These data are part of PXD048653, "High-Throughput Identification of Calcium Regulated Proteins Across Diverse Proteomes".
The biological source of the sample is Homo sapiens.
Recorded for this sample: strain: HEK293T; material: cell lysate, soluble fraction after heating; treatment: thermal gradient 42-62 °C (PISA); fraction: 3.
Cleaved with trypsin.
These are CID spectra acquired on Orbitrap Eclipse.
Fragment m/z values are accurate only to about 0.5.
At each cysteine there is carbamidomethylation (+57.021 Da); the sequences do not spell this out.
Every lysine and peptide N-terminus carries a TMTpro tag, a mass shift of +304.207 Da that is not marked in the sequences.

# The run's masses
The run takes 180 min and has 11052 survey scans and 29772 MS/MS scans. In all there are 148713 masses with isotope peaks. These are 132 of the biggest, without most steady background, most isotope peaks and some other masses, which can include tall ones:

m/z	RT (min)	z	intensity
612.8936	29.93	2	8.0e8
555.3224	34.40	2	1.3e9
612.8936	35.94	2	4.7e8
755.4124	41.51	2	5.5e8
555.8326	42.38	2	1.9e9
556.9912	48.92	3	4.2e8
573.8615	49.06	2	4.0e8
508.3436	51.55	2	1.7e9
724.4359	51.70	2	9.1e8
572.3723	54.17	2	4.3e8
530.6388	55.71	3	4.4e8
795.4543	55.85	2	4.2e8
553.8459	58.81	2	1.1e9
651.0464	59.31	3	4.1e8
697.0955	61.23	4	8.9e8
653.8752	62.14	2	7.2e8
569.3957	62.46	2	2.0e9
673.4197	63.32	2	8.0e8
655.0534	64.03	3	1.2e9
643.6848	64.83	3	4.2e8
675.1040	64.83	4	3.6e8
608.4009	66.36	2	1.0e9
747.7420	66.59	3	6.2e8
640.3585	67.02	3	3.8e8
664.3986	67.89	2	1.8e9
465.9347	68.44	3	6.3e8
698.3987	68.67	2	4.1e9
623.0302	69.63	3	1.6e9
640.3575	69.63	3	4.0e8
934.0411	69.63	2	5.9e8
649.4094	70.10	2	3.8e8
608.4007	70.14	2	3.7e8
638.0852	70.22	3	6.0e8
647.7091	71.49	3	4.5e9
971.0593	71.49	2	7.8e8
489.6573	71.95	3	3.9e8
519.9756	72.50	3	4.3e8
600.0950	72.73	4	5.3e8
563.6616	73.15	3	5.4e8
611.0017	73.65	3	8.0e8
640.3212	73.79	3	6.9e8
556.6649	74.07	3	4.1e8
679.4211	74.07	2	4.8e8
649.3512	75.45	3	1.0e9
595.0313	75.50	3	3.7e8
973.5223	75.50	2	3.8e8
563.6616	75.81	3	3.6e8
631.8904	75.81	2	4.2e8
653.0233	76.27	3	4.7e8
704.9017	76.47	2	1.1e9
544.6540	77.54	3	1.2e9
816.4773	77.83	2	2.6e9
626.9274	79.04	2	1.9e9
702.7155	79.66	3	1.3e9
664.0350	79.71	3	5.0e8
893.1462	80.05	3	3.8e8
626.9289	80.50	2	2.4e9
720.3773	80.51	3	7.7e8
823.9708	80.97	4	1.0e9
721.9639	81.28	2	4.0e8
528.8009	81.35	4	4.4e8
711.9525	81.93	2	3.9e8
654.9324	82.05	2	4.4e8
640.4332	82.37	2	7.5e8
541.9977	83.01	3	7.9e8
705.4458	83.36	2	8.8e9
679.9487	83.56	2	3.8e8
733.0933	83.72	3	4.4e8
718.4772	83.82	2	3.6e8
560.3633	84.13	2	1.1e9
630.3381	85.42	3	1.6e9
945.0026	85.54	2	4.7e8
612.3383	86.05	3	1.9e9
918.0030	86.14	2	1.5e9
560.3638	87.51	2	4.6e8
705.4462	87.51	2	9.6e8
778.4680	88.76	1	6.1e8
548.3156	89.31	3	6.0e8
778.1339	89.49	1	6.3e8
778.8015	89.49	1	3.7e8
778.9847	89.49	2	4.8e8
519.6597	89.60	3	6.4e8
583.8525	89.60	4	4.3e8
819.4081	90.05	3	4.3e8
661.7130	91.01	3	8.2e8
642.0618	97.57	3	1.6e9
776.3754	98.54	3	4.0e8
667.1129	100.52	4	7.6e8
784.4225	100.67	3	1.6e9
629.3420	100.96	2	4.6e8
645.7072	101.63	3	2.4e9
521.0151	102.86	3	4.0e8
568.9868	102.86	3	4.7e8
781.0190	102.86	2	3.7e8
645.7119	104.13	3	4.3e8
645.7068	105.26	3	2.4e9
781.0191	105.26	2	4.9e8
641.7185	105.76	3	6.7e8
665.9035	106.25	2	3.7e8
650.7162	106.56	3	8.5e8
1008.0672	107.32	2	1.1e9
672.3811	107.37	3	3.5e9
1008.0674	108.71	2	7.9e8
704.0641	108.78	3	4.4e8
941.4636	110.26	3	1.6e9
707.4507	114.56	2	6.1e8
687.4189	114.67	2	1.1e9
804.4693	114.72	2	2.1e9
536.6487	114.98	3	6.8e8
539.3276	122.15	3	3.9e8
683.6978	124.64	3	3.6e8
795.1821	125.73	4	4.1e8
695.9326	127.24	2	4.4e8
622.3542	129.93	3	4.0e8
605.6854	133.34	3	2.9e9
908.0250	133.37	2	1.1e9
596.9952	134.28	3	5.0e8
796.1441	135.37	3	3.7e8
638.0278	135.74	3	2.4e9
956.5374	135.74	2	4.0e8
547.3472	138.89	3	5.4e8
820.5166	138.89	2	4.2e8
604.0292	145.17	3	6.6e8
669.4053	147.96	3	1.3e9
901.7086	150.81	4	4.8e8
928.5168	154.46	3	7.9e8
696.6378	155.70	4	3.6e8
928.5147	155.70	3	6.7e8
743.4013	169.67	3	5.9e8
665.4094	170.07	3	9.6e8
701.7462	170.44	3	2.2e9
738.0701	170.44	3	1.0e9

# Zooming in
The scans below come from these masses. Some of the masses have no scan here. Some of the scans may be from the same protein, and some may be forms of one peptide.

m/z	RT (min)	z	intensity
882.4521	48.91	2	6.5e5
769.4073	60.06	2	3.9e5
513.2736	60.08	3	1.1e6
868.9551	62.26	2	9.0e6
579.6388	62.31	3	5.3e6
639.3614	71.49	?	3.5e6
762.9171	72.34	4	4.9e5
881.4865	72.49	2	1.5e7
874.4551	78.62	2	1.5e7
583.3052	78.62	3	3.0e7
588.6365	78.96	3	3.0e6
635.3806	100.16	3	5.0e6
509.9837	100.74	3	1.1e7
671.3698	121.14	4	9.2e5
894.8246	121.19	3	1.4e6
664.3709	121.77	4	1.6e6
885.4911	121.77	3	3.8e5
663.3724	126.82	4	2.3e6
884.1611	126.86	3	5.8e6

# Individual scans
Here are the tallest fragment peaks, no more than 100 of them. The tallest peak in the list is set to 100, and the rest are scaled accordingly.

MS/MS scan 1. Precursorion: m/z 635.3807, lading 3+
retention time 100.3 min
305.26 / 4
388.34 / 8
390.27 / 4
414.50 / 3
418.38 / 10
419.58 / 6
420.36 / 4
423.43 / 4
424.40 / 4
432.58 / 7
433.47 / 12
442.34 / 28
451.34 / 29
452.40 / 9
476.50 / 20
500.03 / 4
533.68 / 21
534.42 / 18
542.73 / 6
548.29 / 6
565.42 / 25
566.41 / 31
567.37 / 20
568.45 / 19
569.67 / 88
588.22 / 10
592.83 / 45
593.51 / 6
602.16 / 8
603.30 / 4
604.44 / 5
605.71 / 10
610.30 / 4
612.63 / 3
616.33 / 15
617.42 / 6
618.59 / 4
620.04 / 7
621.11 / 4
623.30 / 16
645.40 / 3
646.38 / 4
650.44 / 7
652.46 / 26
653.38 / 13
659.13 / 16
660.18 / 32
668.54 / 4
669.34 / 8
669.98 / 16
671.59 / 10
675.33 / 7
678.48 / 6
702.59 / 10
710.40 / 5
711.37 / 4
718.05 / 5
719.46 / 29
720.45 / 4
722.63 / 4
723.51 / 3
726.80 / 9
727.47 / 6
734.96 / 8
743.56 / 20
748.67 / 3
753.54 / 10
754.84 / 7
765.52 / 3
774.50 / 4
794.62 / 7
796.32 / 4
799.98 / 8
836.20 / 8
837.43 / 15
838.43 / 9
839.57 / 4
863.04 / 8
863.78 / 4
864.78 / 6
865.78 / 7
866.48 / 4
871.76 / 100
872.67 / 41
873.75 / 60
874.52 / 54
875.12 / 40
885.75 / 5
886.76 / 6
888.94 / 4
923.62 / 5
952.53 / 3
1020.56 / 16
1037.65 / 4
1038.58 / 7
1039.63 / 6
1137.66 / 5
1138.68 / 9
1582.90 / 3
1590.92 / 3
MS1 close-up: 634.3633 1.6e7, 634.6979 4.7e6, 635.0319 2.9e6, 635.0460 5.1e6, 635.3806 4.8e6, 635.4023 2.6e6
Best candidate: no confident match

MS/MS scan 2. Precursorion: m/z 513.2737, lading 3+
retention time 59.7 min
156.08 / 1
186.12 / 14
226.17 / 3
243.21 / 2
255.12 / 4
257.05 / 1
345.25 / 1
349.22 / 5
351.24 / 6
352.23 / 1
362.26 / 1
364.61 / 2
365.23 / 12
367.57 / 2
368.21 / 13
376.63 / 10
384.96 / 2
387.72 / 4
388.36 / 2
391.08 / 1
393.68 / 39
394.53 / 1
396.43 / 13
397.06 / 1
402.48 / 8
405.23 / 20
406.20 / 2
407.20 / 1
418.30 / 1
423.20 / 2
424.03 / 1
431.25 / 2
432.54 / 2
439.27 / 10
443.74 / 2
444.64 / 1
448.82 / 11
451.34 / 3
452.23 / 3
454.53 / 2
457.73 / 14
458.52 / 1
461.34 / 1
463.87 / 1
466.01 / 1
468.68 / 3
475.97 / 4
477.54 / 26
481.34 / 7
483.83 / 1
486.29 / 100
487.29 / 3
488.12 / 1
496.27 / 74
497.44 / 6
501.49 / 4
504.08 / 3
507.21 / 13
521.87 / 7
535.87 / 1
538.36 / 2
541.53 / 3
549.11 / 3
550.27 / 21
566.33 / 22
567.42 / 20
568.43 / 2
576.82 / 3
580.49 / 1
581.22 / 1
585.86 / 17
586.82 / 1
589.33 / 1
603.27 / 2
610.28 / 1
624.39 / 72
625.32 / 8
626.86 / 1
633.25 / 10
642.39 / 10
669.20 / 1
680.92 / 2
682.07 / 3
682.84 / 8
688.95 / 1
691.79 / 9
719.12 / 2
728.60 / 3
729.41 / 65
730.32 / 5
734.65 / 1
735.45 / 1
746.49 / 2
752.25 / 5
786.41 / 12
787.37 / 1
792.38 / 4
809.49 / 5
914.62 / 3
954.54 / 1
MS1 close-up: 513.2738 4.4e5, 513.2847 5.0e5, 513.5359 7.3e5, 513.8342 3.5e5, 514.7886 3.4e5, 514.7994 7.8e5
Best candidate: GFGYGQGAGALVH (0.99)
Fragment ions: y2 255.12, y3 368.21, y4 439.27, y5 496.27, y7 624.39, y8^2 376.63, y9 809.49, y9^2 405.23, b3 566.33, b4 729.41, b4^2 365.23, b5 786.41, b5^2 393.68, b6 914.62, b6^2 457.73, b7^2 486.29, b8^2 521.87, b9^2 550.27, b10^2 585.86, b11^2 642.39, b12^2 691.79, y9-NH3 792.38, b6-H2O^2 448.82, b10-H2O^2 576.82, b11-H2O^2 633.25, b12-H2O^2 682.84, a2 481.34, y5+i 497.44, y7+i 625.32, b4+i 730.32, b5+i 787.37

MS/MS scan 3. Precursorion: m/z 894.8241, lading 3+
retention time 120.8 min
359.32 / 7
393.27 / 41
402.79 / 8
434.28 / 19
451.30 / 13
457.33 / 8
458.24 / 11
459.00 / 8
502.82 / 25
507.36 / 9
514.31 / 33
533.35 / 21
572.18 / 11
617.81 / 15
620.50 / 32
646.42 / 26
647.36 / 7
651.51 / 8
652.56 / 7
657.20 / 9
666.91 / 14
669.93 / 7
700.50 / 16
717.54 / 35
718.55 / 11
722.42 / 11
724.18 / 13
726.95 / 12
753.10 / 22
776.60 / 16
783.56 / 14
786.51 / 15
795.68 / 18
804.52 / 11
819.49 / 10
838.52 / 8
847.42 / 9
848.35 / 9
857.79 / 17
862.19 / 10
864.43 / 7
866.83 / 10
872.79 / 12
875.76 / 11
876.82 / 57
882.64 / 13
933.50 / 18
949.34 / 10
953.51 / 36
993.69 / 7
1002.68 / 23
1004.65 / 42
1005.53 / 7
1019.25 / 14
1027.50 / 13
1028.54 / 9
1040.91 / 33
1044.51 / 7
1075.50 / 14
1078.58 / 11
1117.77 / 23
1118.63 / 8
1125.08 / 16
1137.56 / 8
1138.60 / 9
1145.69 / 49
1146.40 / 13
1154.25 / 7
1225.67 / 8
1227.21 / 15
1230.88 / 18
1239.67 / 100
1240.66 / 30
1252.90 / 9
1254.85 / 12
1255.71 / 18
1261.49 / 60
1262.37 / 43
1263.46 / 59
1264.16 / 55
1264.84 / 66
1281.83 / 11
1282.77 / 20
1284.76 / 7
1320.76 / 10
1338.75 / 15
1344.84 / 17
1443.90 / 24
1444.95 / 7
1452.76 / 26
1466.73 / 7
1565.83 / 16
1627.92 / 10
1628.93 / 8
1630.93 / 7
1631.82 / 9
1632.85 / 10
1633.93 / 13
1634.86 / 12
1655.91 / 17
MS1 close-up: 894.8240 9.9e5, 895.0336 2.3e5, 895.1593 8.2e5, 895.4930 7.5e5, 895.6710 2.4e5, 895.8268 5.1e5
Best candidate: EVLASEAILNVPDKSDW[Dioxidation]R (0.90)
Fragment ions: y2 393.27, y5 1027.50, y5^2 514.31, y7 1239.67, y7^2 620.50, y8 1338.75, y8^2 669.93, y9 1452.76, y9^2 726.95, y10 1565.83, y10^2 783.56, y12^2 875.76, y15^2 1019.25, y16^2 1075.50, y17^2 1125.08, b1 434.28, b2 533.35, b3 646.42, b4 717.54, b4^2 359.32, b5 804.52, b5^2 402.79, b6 933.50, b7 1004.65, b8 1117.77, b9 1230.88, b10 1344.84, b11 1443.90, b11^2 722.42, b13 1655.91, b16^2 1145.69, b17^2 1254.85, y8-H2O 1320.76, b5-H2O 786.51, b13-H2O^2 819.49, b3+i 647.36, b4+i 718.55, b7+i 1005.53, y5+i 1028.54, b8+i 1118.63, y7+i 1240.66, b11+i 1444.95

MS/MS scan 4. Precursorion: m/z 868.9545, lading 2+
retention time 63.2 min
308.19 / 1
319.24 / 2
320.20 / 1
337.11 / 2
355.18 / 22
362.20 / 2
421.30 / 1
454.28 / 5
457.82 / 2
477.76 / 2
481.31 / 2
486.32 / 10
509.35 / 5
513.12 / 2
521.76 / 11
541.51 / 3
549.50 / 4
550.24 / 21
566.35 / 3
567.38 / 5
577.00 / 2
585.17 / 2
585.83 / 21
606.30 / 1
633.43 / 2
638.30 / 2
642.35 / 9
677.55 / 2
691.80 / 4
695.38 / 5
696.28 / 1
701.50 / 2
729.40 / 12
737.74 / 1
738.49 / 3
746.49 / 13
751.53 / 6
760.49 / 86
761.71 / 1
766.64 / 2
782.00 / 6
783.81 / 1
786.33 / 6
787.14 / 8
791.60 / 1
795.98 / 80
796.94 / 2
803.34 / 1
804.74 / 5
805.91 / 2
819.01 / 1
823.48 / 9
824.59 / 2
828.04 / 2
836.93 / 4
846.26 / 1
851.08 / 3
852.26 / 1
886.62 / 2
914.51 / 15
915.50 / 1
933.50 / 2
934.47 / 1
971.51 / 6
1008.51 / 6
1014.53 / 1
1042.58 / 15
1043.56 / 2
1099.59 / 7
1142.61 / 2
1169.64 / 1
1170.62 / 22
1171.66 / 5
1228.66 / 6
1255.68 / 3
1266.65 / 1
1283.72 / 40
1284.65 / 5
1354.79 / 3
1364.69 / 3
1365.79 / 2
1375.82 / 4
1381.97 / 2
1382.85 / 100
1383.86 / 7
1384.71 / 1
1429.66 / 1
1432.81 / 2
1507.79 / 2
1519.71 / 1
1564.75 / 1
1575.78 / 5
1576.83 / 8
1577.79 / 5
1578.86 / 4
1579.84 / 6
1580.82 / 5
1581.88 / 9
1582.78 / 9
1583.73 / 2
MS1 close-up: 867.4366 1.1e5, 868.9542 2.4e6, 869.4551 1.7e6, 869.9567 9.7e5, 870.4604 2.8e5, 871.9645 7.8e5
Relative to scan 2, the neutral mass is about 199.10 Da heavier. Recurring here: that scan's b3, b4, b5 and b6. Shifted by that mass: scan 2's y2 to 454.28 (y4 here), y3 to 567.38 (y5 here), y5 to 695.38 (y7 here), y7 to 823.48 (y9 here), y9 to 1008.51 (y11 here).
Best candidate: GFGYGQGAGALVHAQ (0.99)
Fragment ions: y3 355.18, y4 454.28, y5 567.38, y7 695.38, y9 823.48, y11 1008.51, y13 1228.66, y14 1375.82, b2 509.35, b3 566.35, b4 729.40, b5 786.33, b6 914.51, b7 971.51, b8 1042.58, b9 1099.59, b10 1170.62, b11 1283.72, b12 1382.85, b13^2 760.49, b14^2 795.98, y5-NH3 550.24, b12-H2O 1364.69, a10 1142.61, a11 1255.68, a12 1354.79, y7+i 696.28, y9+i 824.59, b6+i 915.50, b8+i 1043.56, b11+i 1284.65, b12+i 1383.86

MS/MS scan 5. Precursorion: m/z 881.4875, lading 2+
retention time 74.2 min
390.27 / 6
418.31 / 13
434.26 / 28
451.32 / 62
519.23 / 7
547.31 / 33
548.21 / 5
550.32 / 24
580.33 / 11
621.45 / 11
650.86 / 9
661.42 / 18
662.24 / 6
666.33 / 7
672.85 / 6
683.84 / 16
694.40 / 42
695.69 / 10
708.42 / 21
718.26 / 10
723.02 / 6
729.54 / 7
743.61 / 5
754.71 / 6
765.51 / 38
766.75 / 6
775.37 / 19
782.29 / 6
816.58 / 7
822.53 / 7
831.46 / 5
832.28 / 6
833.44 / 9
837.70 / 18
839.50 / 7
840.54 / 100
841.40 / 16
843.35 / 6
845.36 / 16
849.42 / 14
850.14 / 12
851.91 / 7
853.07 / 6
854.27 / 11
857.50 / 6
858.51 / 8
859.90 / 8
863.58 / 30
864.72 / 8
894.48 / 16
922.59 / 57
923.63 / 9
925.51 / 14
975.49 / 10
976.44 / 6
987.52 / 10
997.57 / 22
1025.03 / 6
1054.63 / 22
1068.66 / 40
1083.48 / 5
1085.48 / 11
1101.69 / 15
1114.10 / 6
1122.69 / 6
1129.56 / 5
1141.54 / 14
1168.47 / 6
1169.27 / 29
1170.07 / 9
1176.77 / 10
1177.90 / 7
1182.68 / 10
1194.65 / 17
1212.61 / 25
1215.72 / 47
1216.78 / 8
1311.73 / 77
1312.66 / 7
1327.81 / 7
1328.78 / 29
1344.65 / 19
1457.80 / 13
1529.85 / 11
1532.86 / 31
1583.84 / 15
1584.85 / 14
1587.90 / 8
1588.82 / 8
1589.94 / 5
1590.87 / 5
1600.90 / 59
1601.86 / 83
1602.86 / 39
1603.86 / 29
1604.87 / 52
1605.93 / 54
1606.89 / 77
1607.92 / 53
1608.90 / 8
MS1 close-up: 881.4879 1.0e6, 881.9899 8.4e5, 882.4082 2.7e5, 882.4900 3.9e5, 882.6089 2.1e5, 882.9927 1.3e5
Best candidate: ELFACESAVK (0.99)
Fragment ions: y1 451.32, y2 550.32, y3 621.45, y4 708.42, y6 997.57, y7 1068.66, y8 1215.72, y9 1328.78, b1 434.26, b2 547.31, b3 694.40, b4 765.51, b5 925.51, b6 1054.63, b7 1141.54, b8 1212.61, b9 1311.73, b8-H2O 1194.65, b2+i 548.21, y8+i 1216.78, b9+i 1312.66

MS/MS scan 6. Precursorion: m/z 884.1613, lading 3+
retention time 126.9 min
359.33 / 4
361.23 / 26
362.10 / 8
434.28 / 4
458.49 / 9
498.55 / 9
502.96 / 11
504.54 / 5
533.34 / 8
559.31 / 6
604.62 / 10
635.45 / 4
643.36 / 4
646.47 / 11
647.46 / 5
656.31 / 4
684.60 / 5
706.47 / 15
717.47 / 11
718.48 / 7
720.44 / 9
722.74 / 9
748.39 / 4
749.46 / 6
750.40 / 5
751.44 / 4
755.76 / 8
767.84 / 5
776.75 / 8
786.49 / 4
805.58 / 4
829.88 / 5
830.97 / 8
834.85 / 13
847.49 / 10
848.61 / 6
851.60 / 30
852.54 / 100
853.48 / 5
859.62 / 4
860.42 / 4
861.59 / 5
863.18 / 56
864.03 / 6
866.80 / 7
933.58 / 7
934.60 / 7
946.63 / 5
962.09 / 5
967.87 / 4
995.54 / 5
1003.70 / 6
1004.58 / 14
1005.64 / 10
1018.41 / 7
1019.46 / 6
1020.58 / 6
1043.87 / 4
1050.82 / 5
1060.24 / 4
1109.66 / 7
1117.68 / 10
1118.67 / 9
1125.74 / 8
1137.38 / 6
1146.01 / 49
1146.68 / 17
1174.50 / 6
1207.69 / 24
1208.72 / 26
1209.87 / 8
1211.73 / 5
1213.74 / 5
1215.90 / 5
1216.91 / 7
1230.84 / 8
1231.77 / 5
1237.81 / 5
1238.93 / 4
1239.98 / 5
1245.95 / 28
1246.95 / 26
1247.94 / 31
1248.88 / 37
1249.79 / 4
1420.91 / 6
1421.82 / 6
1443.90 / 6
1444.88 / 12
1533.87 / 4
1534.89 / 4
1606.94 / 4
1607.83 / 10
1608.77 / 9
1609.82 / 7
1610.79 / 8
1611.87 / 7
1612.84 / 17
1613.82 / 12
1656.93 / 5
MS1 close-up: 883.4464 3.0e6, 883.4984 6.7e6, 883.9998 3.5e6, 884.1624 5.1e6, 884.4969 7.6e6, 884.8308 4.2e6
Against scan 3, this peptide measures about 31.99 Da lighter. Shared peaks include scan 3's b4, b6, b7, b8, b9, b11, b11^2 and b16^2. Moved by the same mass, divided by the ion's charge: scan 3's y2 to 361.23, y5 to 995.54, y5^2 to 498.55, y7 to 1207.69, y7^2 to 604.62.
Best candidate: EVLASEAILNVPDKSDWR (0.99)
Fragment ions: y2 361.23, y5 995.54, y5^2 498.55, y7 1207.69, y7^2 604.62, y9 1420.91, y10 1533.87, y12^2 859.62, b1 434.28, b2 533.34, b3 646.47, b4 717.47, b6 933.58, b7 1004.58, b7^2 502.96, b8 1117.68, b9 1230.84, b11 1443.90, b11^2 722.74, b16^2 1146.01, b5-H2O 786.49, y2+i 362.10, b3+i 647.46, b7+i 1005.64, b9+i 1231.77, y9+i 1421.82

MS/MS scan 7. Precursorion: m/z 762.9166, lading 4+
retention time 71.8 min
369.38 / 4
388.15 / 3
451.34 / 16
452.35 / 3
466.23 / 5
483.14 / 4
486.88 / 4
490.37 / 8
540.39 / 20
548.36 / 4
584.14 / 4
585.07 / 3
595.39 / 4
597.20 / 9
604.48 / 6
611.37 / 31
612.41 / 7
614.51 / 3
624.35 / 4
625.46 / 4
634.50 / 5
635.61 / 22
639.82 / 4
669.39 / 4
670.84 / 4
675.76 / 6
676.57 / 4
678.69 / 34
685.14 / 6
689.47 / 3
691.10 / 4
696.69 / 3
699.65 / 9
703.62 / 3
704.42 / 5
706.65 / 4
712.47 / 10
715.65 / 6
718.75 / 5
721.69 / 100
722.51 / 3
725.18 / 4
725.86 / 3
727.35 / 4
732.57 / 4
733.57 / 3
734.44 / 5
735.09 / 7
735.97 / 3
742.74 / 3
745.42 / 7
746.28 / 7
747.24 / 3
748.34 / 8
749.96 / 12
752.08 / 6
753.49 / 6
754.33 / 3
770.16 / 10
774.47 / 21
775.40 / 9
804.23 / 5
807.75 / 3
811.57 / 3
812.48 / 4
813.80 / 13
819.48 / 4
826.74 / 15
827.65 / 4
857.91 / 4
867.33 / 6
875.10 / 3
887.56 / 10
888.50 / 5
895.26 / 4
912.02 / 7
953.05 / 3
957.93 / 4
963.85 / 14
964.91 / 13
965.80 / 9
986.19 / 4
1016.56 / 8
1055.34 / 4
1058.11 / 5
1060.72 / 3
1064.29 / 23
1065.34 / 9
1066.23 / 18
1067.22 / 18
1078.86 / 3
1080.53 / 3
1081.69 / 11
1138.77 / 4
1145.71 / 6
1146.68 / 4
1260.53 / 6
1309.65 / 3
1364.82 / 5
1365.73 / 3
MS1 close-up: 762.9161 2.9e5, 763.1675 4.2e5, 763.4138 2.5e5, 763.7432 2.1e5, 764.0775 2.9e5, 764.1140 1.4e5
Best candidate: KNLDSTTVAIHDEEIYCK (0.99)
Fragment ions: y1 451.34, y2 611.37, y3 774.47, y4 887.56, y5 1016.56, y6 1145.71, y8^2 699.65, b4^2 540.39, b9^2 770.16, b10^2 826.74, b11^3 597.20, b12^3 635.61, b13^3 678.69, b14^2 1081.69, b14^3 721.69, b16^3 813.80, y1+i 452.35, y2+i 612.41, y3+i 775.40, y4+i 888.50, y6+i 1146.68

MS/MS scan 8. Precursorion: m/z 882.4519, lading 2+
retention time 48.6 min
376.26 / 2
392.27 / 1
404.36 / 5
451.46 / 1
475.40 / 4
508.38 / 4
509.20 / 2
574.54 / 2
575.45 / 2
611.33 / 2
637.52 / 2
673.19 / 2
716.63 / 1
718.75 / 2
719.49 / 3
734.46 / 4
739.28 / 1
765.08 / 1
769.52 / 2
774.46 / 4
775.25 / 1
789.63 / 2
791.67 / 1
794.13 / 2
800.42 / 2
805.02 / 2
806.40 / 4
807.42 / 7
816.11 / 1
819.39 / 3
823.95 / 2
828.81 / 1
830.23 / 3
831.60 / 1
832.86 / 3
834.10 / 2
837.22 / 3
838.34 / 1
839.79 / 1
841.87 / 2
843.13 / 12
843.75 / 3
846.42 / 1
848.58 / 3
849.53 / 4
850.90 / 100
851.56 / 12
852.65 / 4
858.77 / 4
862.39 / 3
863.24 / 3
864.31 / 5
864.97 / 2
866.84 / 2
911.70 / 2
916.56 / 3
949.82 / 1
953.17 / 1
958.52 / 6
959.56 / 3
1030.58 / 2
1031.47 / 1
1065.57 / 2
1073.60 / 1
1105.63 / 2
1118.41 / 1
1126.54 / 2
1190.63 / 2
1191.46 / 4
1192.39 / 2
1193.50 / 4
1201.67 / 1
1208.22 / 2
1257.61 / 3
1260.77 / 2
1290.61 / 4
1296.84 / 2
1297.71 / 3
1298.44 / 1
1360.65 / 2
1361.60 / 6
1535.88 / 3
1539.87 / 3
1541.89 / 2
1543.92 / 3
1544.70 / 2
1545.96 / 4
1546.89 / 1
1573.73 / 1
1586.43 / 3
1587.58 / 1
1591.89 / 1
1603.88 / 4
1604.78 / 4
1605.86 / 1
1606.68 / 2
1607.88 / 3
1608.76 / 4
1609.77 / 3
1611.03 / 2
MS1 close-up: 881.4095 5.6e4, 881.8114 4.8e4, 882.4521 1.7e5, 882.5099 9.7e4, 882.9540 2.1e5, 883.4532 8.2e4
Best candidate: VAVCDMM[Oxidation]EGK (0.50); else VAVCDM[Oxidation]MEGK (0.40)
Too few site-determining ions to place the modification firmly.
Fragment ions under the best match: y2 508.38, y3 637.52, y9 1360.65, b1 404.36, b2 475.40, b3 574.54, b4 734.46, b5 849.53

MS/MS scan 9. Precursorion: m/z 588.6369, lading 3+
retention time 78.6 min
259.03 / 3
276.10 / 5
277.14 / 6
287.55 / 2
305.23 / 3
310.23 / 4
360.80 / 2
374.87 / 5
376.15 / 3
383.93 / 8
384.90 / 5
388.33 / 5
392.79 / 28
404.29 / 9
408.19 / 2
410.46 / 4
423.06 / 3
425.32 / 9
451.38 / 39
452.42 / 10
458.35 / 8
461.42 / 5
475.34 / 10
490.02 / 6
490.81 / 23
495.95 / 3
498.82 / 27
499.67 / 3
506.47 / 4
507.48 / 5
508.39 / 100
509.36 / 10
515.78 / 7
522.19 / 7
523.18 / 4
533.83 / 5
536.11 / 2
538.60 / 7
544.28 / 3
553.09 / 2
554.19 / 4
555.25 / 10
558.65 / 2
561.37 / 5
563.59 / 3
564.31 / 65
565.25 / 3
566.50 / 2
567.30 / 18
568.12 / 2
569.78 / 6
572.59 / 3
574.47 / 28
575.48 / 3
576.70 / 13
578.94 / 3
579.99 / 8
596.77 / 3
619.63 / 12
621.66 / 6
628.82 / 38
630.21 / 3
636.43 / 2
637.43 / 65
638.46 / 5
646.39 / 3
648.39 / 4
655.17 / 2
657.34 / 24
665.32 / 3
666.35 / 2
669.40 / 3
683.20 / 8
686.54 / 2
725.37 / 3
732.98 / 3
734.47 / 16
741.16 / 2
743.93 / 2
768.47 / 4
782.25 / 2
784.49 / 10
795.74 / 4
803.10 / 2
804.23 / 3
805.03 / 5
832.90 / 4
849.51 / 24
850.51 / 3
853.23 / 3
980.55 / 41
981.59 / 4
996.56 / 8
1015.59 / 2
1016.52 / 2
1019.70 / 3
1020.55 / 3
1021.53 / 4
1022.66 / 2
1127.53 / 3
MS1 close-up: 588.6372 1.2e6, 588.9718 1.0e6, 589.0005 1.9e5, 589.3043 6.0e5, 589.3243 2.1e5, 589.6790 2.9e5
Best candidate: VAVCDMM[Oxidation]EGK (0.65); else VAVCDM[Oxidation]MEGK (0.30)
Too few site-determining ions to place the modification firmly.
Fragment ions under the best match: y1 451.38, y2 508.39, y3 637.43, y4 784.49, y4^2 392.79, y5^2 458.35, y6^2 515.78, b1 404.29, b2 475.34, b3 574.47, b4 734.47, b5 849.51, b5^2 425.32, b6 980.55, b6^2 490.81, b7 1127.53, b7^2 564.31, b8^2 628.82, b9^2 657.34, b7-H2O^2 555.25, y1+i 452.42, y2+i 509.36, b3+i 575.48, y3+i 638.46, b5+i 850.51, b6+i 981.59

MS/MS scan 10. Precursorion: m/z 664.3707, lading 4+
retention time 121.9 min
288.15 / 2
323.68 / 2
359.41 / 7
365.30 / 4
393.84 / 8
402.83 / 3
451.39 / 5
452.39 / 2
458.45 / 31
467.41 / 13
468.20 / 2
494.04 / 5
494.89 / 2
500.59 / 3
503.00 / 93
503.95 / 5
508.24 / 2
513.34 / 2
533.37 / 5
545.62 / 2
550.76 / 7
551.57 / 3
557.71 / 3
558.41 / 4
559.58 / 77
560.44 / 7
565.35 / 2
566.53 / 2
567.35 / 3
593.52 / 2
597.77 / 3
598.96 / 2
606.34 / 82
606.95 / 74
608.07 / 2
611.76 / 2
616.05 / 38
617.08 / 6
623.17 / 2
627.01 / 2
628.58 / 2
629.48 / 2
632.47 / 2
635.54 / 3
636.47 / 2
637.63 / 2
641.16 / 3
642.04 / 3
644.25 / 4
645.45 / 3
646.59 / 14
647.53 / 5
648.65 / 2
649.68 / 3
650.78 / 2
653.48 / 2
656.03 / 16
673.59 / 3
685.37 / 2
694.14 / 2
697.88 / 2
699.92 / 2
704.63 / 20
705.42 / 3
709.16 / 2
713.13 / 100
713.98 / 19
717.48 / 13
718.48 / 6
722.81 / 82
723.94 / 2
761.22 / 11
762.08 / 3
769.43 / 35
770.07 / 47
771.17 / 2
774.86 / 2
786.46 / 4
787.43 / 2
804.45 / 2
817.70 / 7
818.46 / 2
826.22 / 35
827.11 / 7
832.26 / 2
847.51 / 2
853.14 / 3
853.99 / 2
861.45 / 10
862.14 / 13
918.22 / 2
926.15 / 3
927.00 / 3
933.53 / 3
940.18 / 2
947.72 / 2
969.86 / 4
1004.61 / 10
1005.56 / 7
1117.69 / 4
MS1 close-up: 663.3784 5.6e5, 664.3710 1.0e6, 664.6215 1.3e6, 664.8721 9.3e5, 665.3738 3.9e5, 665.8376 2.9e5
Compared with scan 6, this peptide measures about 3.99 Da heavier. Shared peaks include that scan's b2, b3, b4, b6, b7, b7^2, b8 and b11^2. Moved by the same mass, divided by the ion's charge: that scan's y2 to 365.30, y7^2 to 606.34, y12^2 to 861.45.
Best candidate: EVLASEAILNVPDKSDW[Trp->Kynurenin]R (0.85)
Fragment ions: y2 365.30, y4 567.35, y7^2 606.34, y8^2 656.03, y9^2 713.13, y10^2 769.43, y11^2 826.22, y12^2 861.45, y13^2 926.15, b2 533.37, b3 646.59, b4 717.48, b5 804.45, b6 933.53, b6^2 467.41, b7 1004.61, b7^2 503.00, b8 1117.69, b8^2 559.58, b9^2 616.05, b11^2 722.81, b5-H2O 786.46, b3+i 647.53, b4+i 718.48, b5-H2O+i 787.43, b7+i 1005.56

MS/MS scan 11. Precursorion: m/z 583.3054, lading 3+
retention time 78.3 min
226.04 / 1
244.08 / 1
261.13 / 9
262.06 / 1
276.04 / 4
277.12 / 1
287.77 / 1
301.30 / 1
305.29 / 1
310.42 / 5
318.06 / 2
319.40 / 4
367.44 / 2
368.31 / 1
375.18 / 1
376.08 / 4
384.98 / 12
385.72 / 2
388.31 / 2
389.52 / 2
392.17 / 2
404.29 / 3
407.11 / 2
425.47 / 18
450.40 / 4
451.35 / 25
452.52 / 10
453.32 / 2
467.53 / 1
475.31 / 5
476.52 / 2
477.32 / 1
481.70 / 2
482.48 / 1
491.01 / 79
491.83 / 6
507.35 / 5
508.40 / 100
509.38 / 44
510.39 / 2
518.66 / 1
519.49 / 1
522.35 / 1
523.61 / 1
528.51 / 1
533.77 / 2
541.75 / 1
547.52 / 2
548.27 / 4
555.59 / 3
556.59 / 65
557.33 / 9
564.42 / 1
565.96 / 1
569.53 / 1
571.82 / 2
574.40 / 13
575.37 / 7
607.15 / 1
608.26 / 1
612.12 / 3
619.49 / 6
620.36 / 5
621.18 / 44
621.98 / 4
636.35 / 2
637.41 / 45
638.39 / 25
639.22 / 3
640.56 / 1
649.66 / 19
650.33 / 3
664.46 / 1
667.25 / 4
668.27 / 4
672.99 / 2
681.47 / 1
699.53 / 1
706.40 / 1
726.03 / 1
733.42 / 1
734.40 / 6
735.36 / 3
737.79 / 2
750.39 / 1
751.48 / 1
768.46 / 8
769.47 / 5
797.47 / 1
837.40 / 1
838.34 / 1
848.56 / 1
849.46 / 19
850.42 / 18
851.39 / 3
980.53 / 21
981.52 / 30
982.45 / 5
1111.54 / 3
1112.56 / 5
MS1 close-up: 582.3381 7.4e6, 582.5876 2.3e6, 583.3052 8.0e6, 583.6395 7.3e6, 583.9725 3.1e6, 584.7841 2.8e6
Best candidate: VAVCDMMEGK (0.99)
Fragment ions: y1 451.35, y2 508.40, y3 637.41, y3^2 319.40, y4 768.46, y4^2 384.98, y5^2 450.40, b1 404.29, b2 475.31, b3 574.40, b4 734.40, b5 849.46, b5^2 425.47, b6 980.53, b6^2 491.01, b7 1111.54, b7^2 556.59, b8^2 621.18, b9^2 649.66, y3-H2O 619.49, y1+i 452.52, y2+i 509.38, b3+i 575.37, y3+i 638.39, b4+i 735.36

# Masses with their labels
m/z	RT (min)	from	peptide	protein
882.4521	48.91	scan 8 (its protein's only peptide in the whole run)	VAVCDMM[Oxidation]EGK (site uncertain)	UBE2Z (rests on one peptide)
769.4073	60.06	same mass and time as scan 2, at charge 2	GFGYGQGAGALVH	CSRP2
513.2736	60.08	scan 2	GFGYGQGAGALVH	CSRP2
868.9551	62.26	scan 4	GFGYGQGAGALVHAQ	CSRP2
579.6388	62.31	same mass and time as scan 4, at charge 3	GFGYGQGAGALVHAQ	CSRP2
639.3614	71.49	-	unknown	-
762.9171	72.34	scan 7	KNLDSTTVAIHDEEIYCK	CSRP2
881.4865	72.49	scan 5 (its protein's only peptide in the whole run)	ELFACESAVK	C7orf25 (rests on one peptide)
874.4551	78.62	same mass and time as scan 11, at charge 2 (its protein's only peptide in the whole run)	VAVCDMMEGK	UBE2Z (rests on one peptide)
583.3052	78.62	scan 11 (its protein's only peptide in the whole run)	VAVCDMMEGK	UBE2Z (rests on one peptide)
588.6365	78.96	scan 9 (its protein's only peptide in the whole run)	VAVCDMM[Oxidation]EGK (site uncertain)	UBE2Z (rests on one peptide)
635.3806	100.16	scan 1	unknown	-
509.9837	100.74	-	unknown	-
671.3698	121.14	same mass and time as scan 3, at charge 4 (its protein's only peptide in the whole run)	EVLASEAILNVPDKSDW[Dioxidation]R	CWF19L1 (rests on one peptide)
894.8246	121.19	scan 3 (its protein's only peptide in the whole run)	EVLASEAILNVPDKSDW[Dioxidation]R	CWF19L1 (rests on one peptide)
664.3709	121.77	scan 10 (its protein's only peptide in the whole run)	EVLASEAILNVPDKSDW[Trp->Kynurenin]R	CWF19L1 (rests on one peptide)
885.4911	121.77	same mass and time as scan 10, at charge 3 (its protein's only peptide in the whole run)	EVLASEAILNVPDKSDW[Trp->Kynurenin]R	CWF19L1 (rests on one peptide)
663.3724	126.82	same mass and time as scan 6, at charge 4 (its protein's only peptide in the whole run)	EVLASEAILNVPDKSDWR	CWF19L1 (rests on one peptide)
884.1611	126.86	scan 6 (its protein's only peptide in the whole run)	EVLASEAILNVPDKSDWR	CWF19L1 (rests on one peptide)

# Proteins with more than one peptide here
- Scans 2, 4 and 7: 3 peptides of Cysteine and glycine-rich protein 2 (CSRP2, Q16527). These scans cover residues 42-59 and 179-193 of its 193 residues.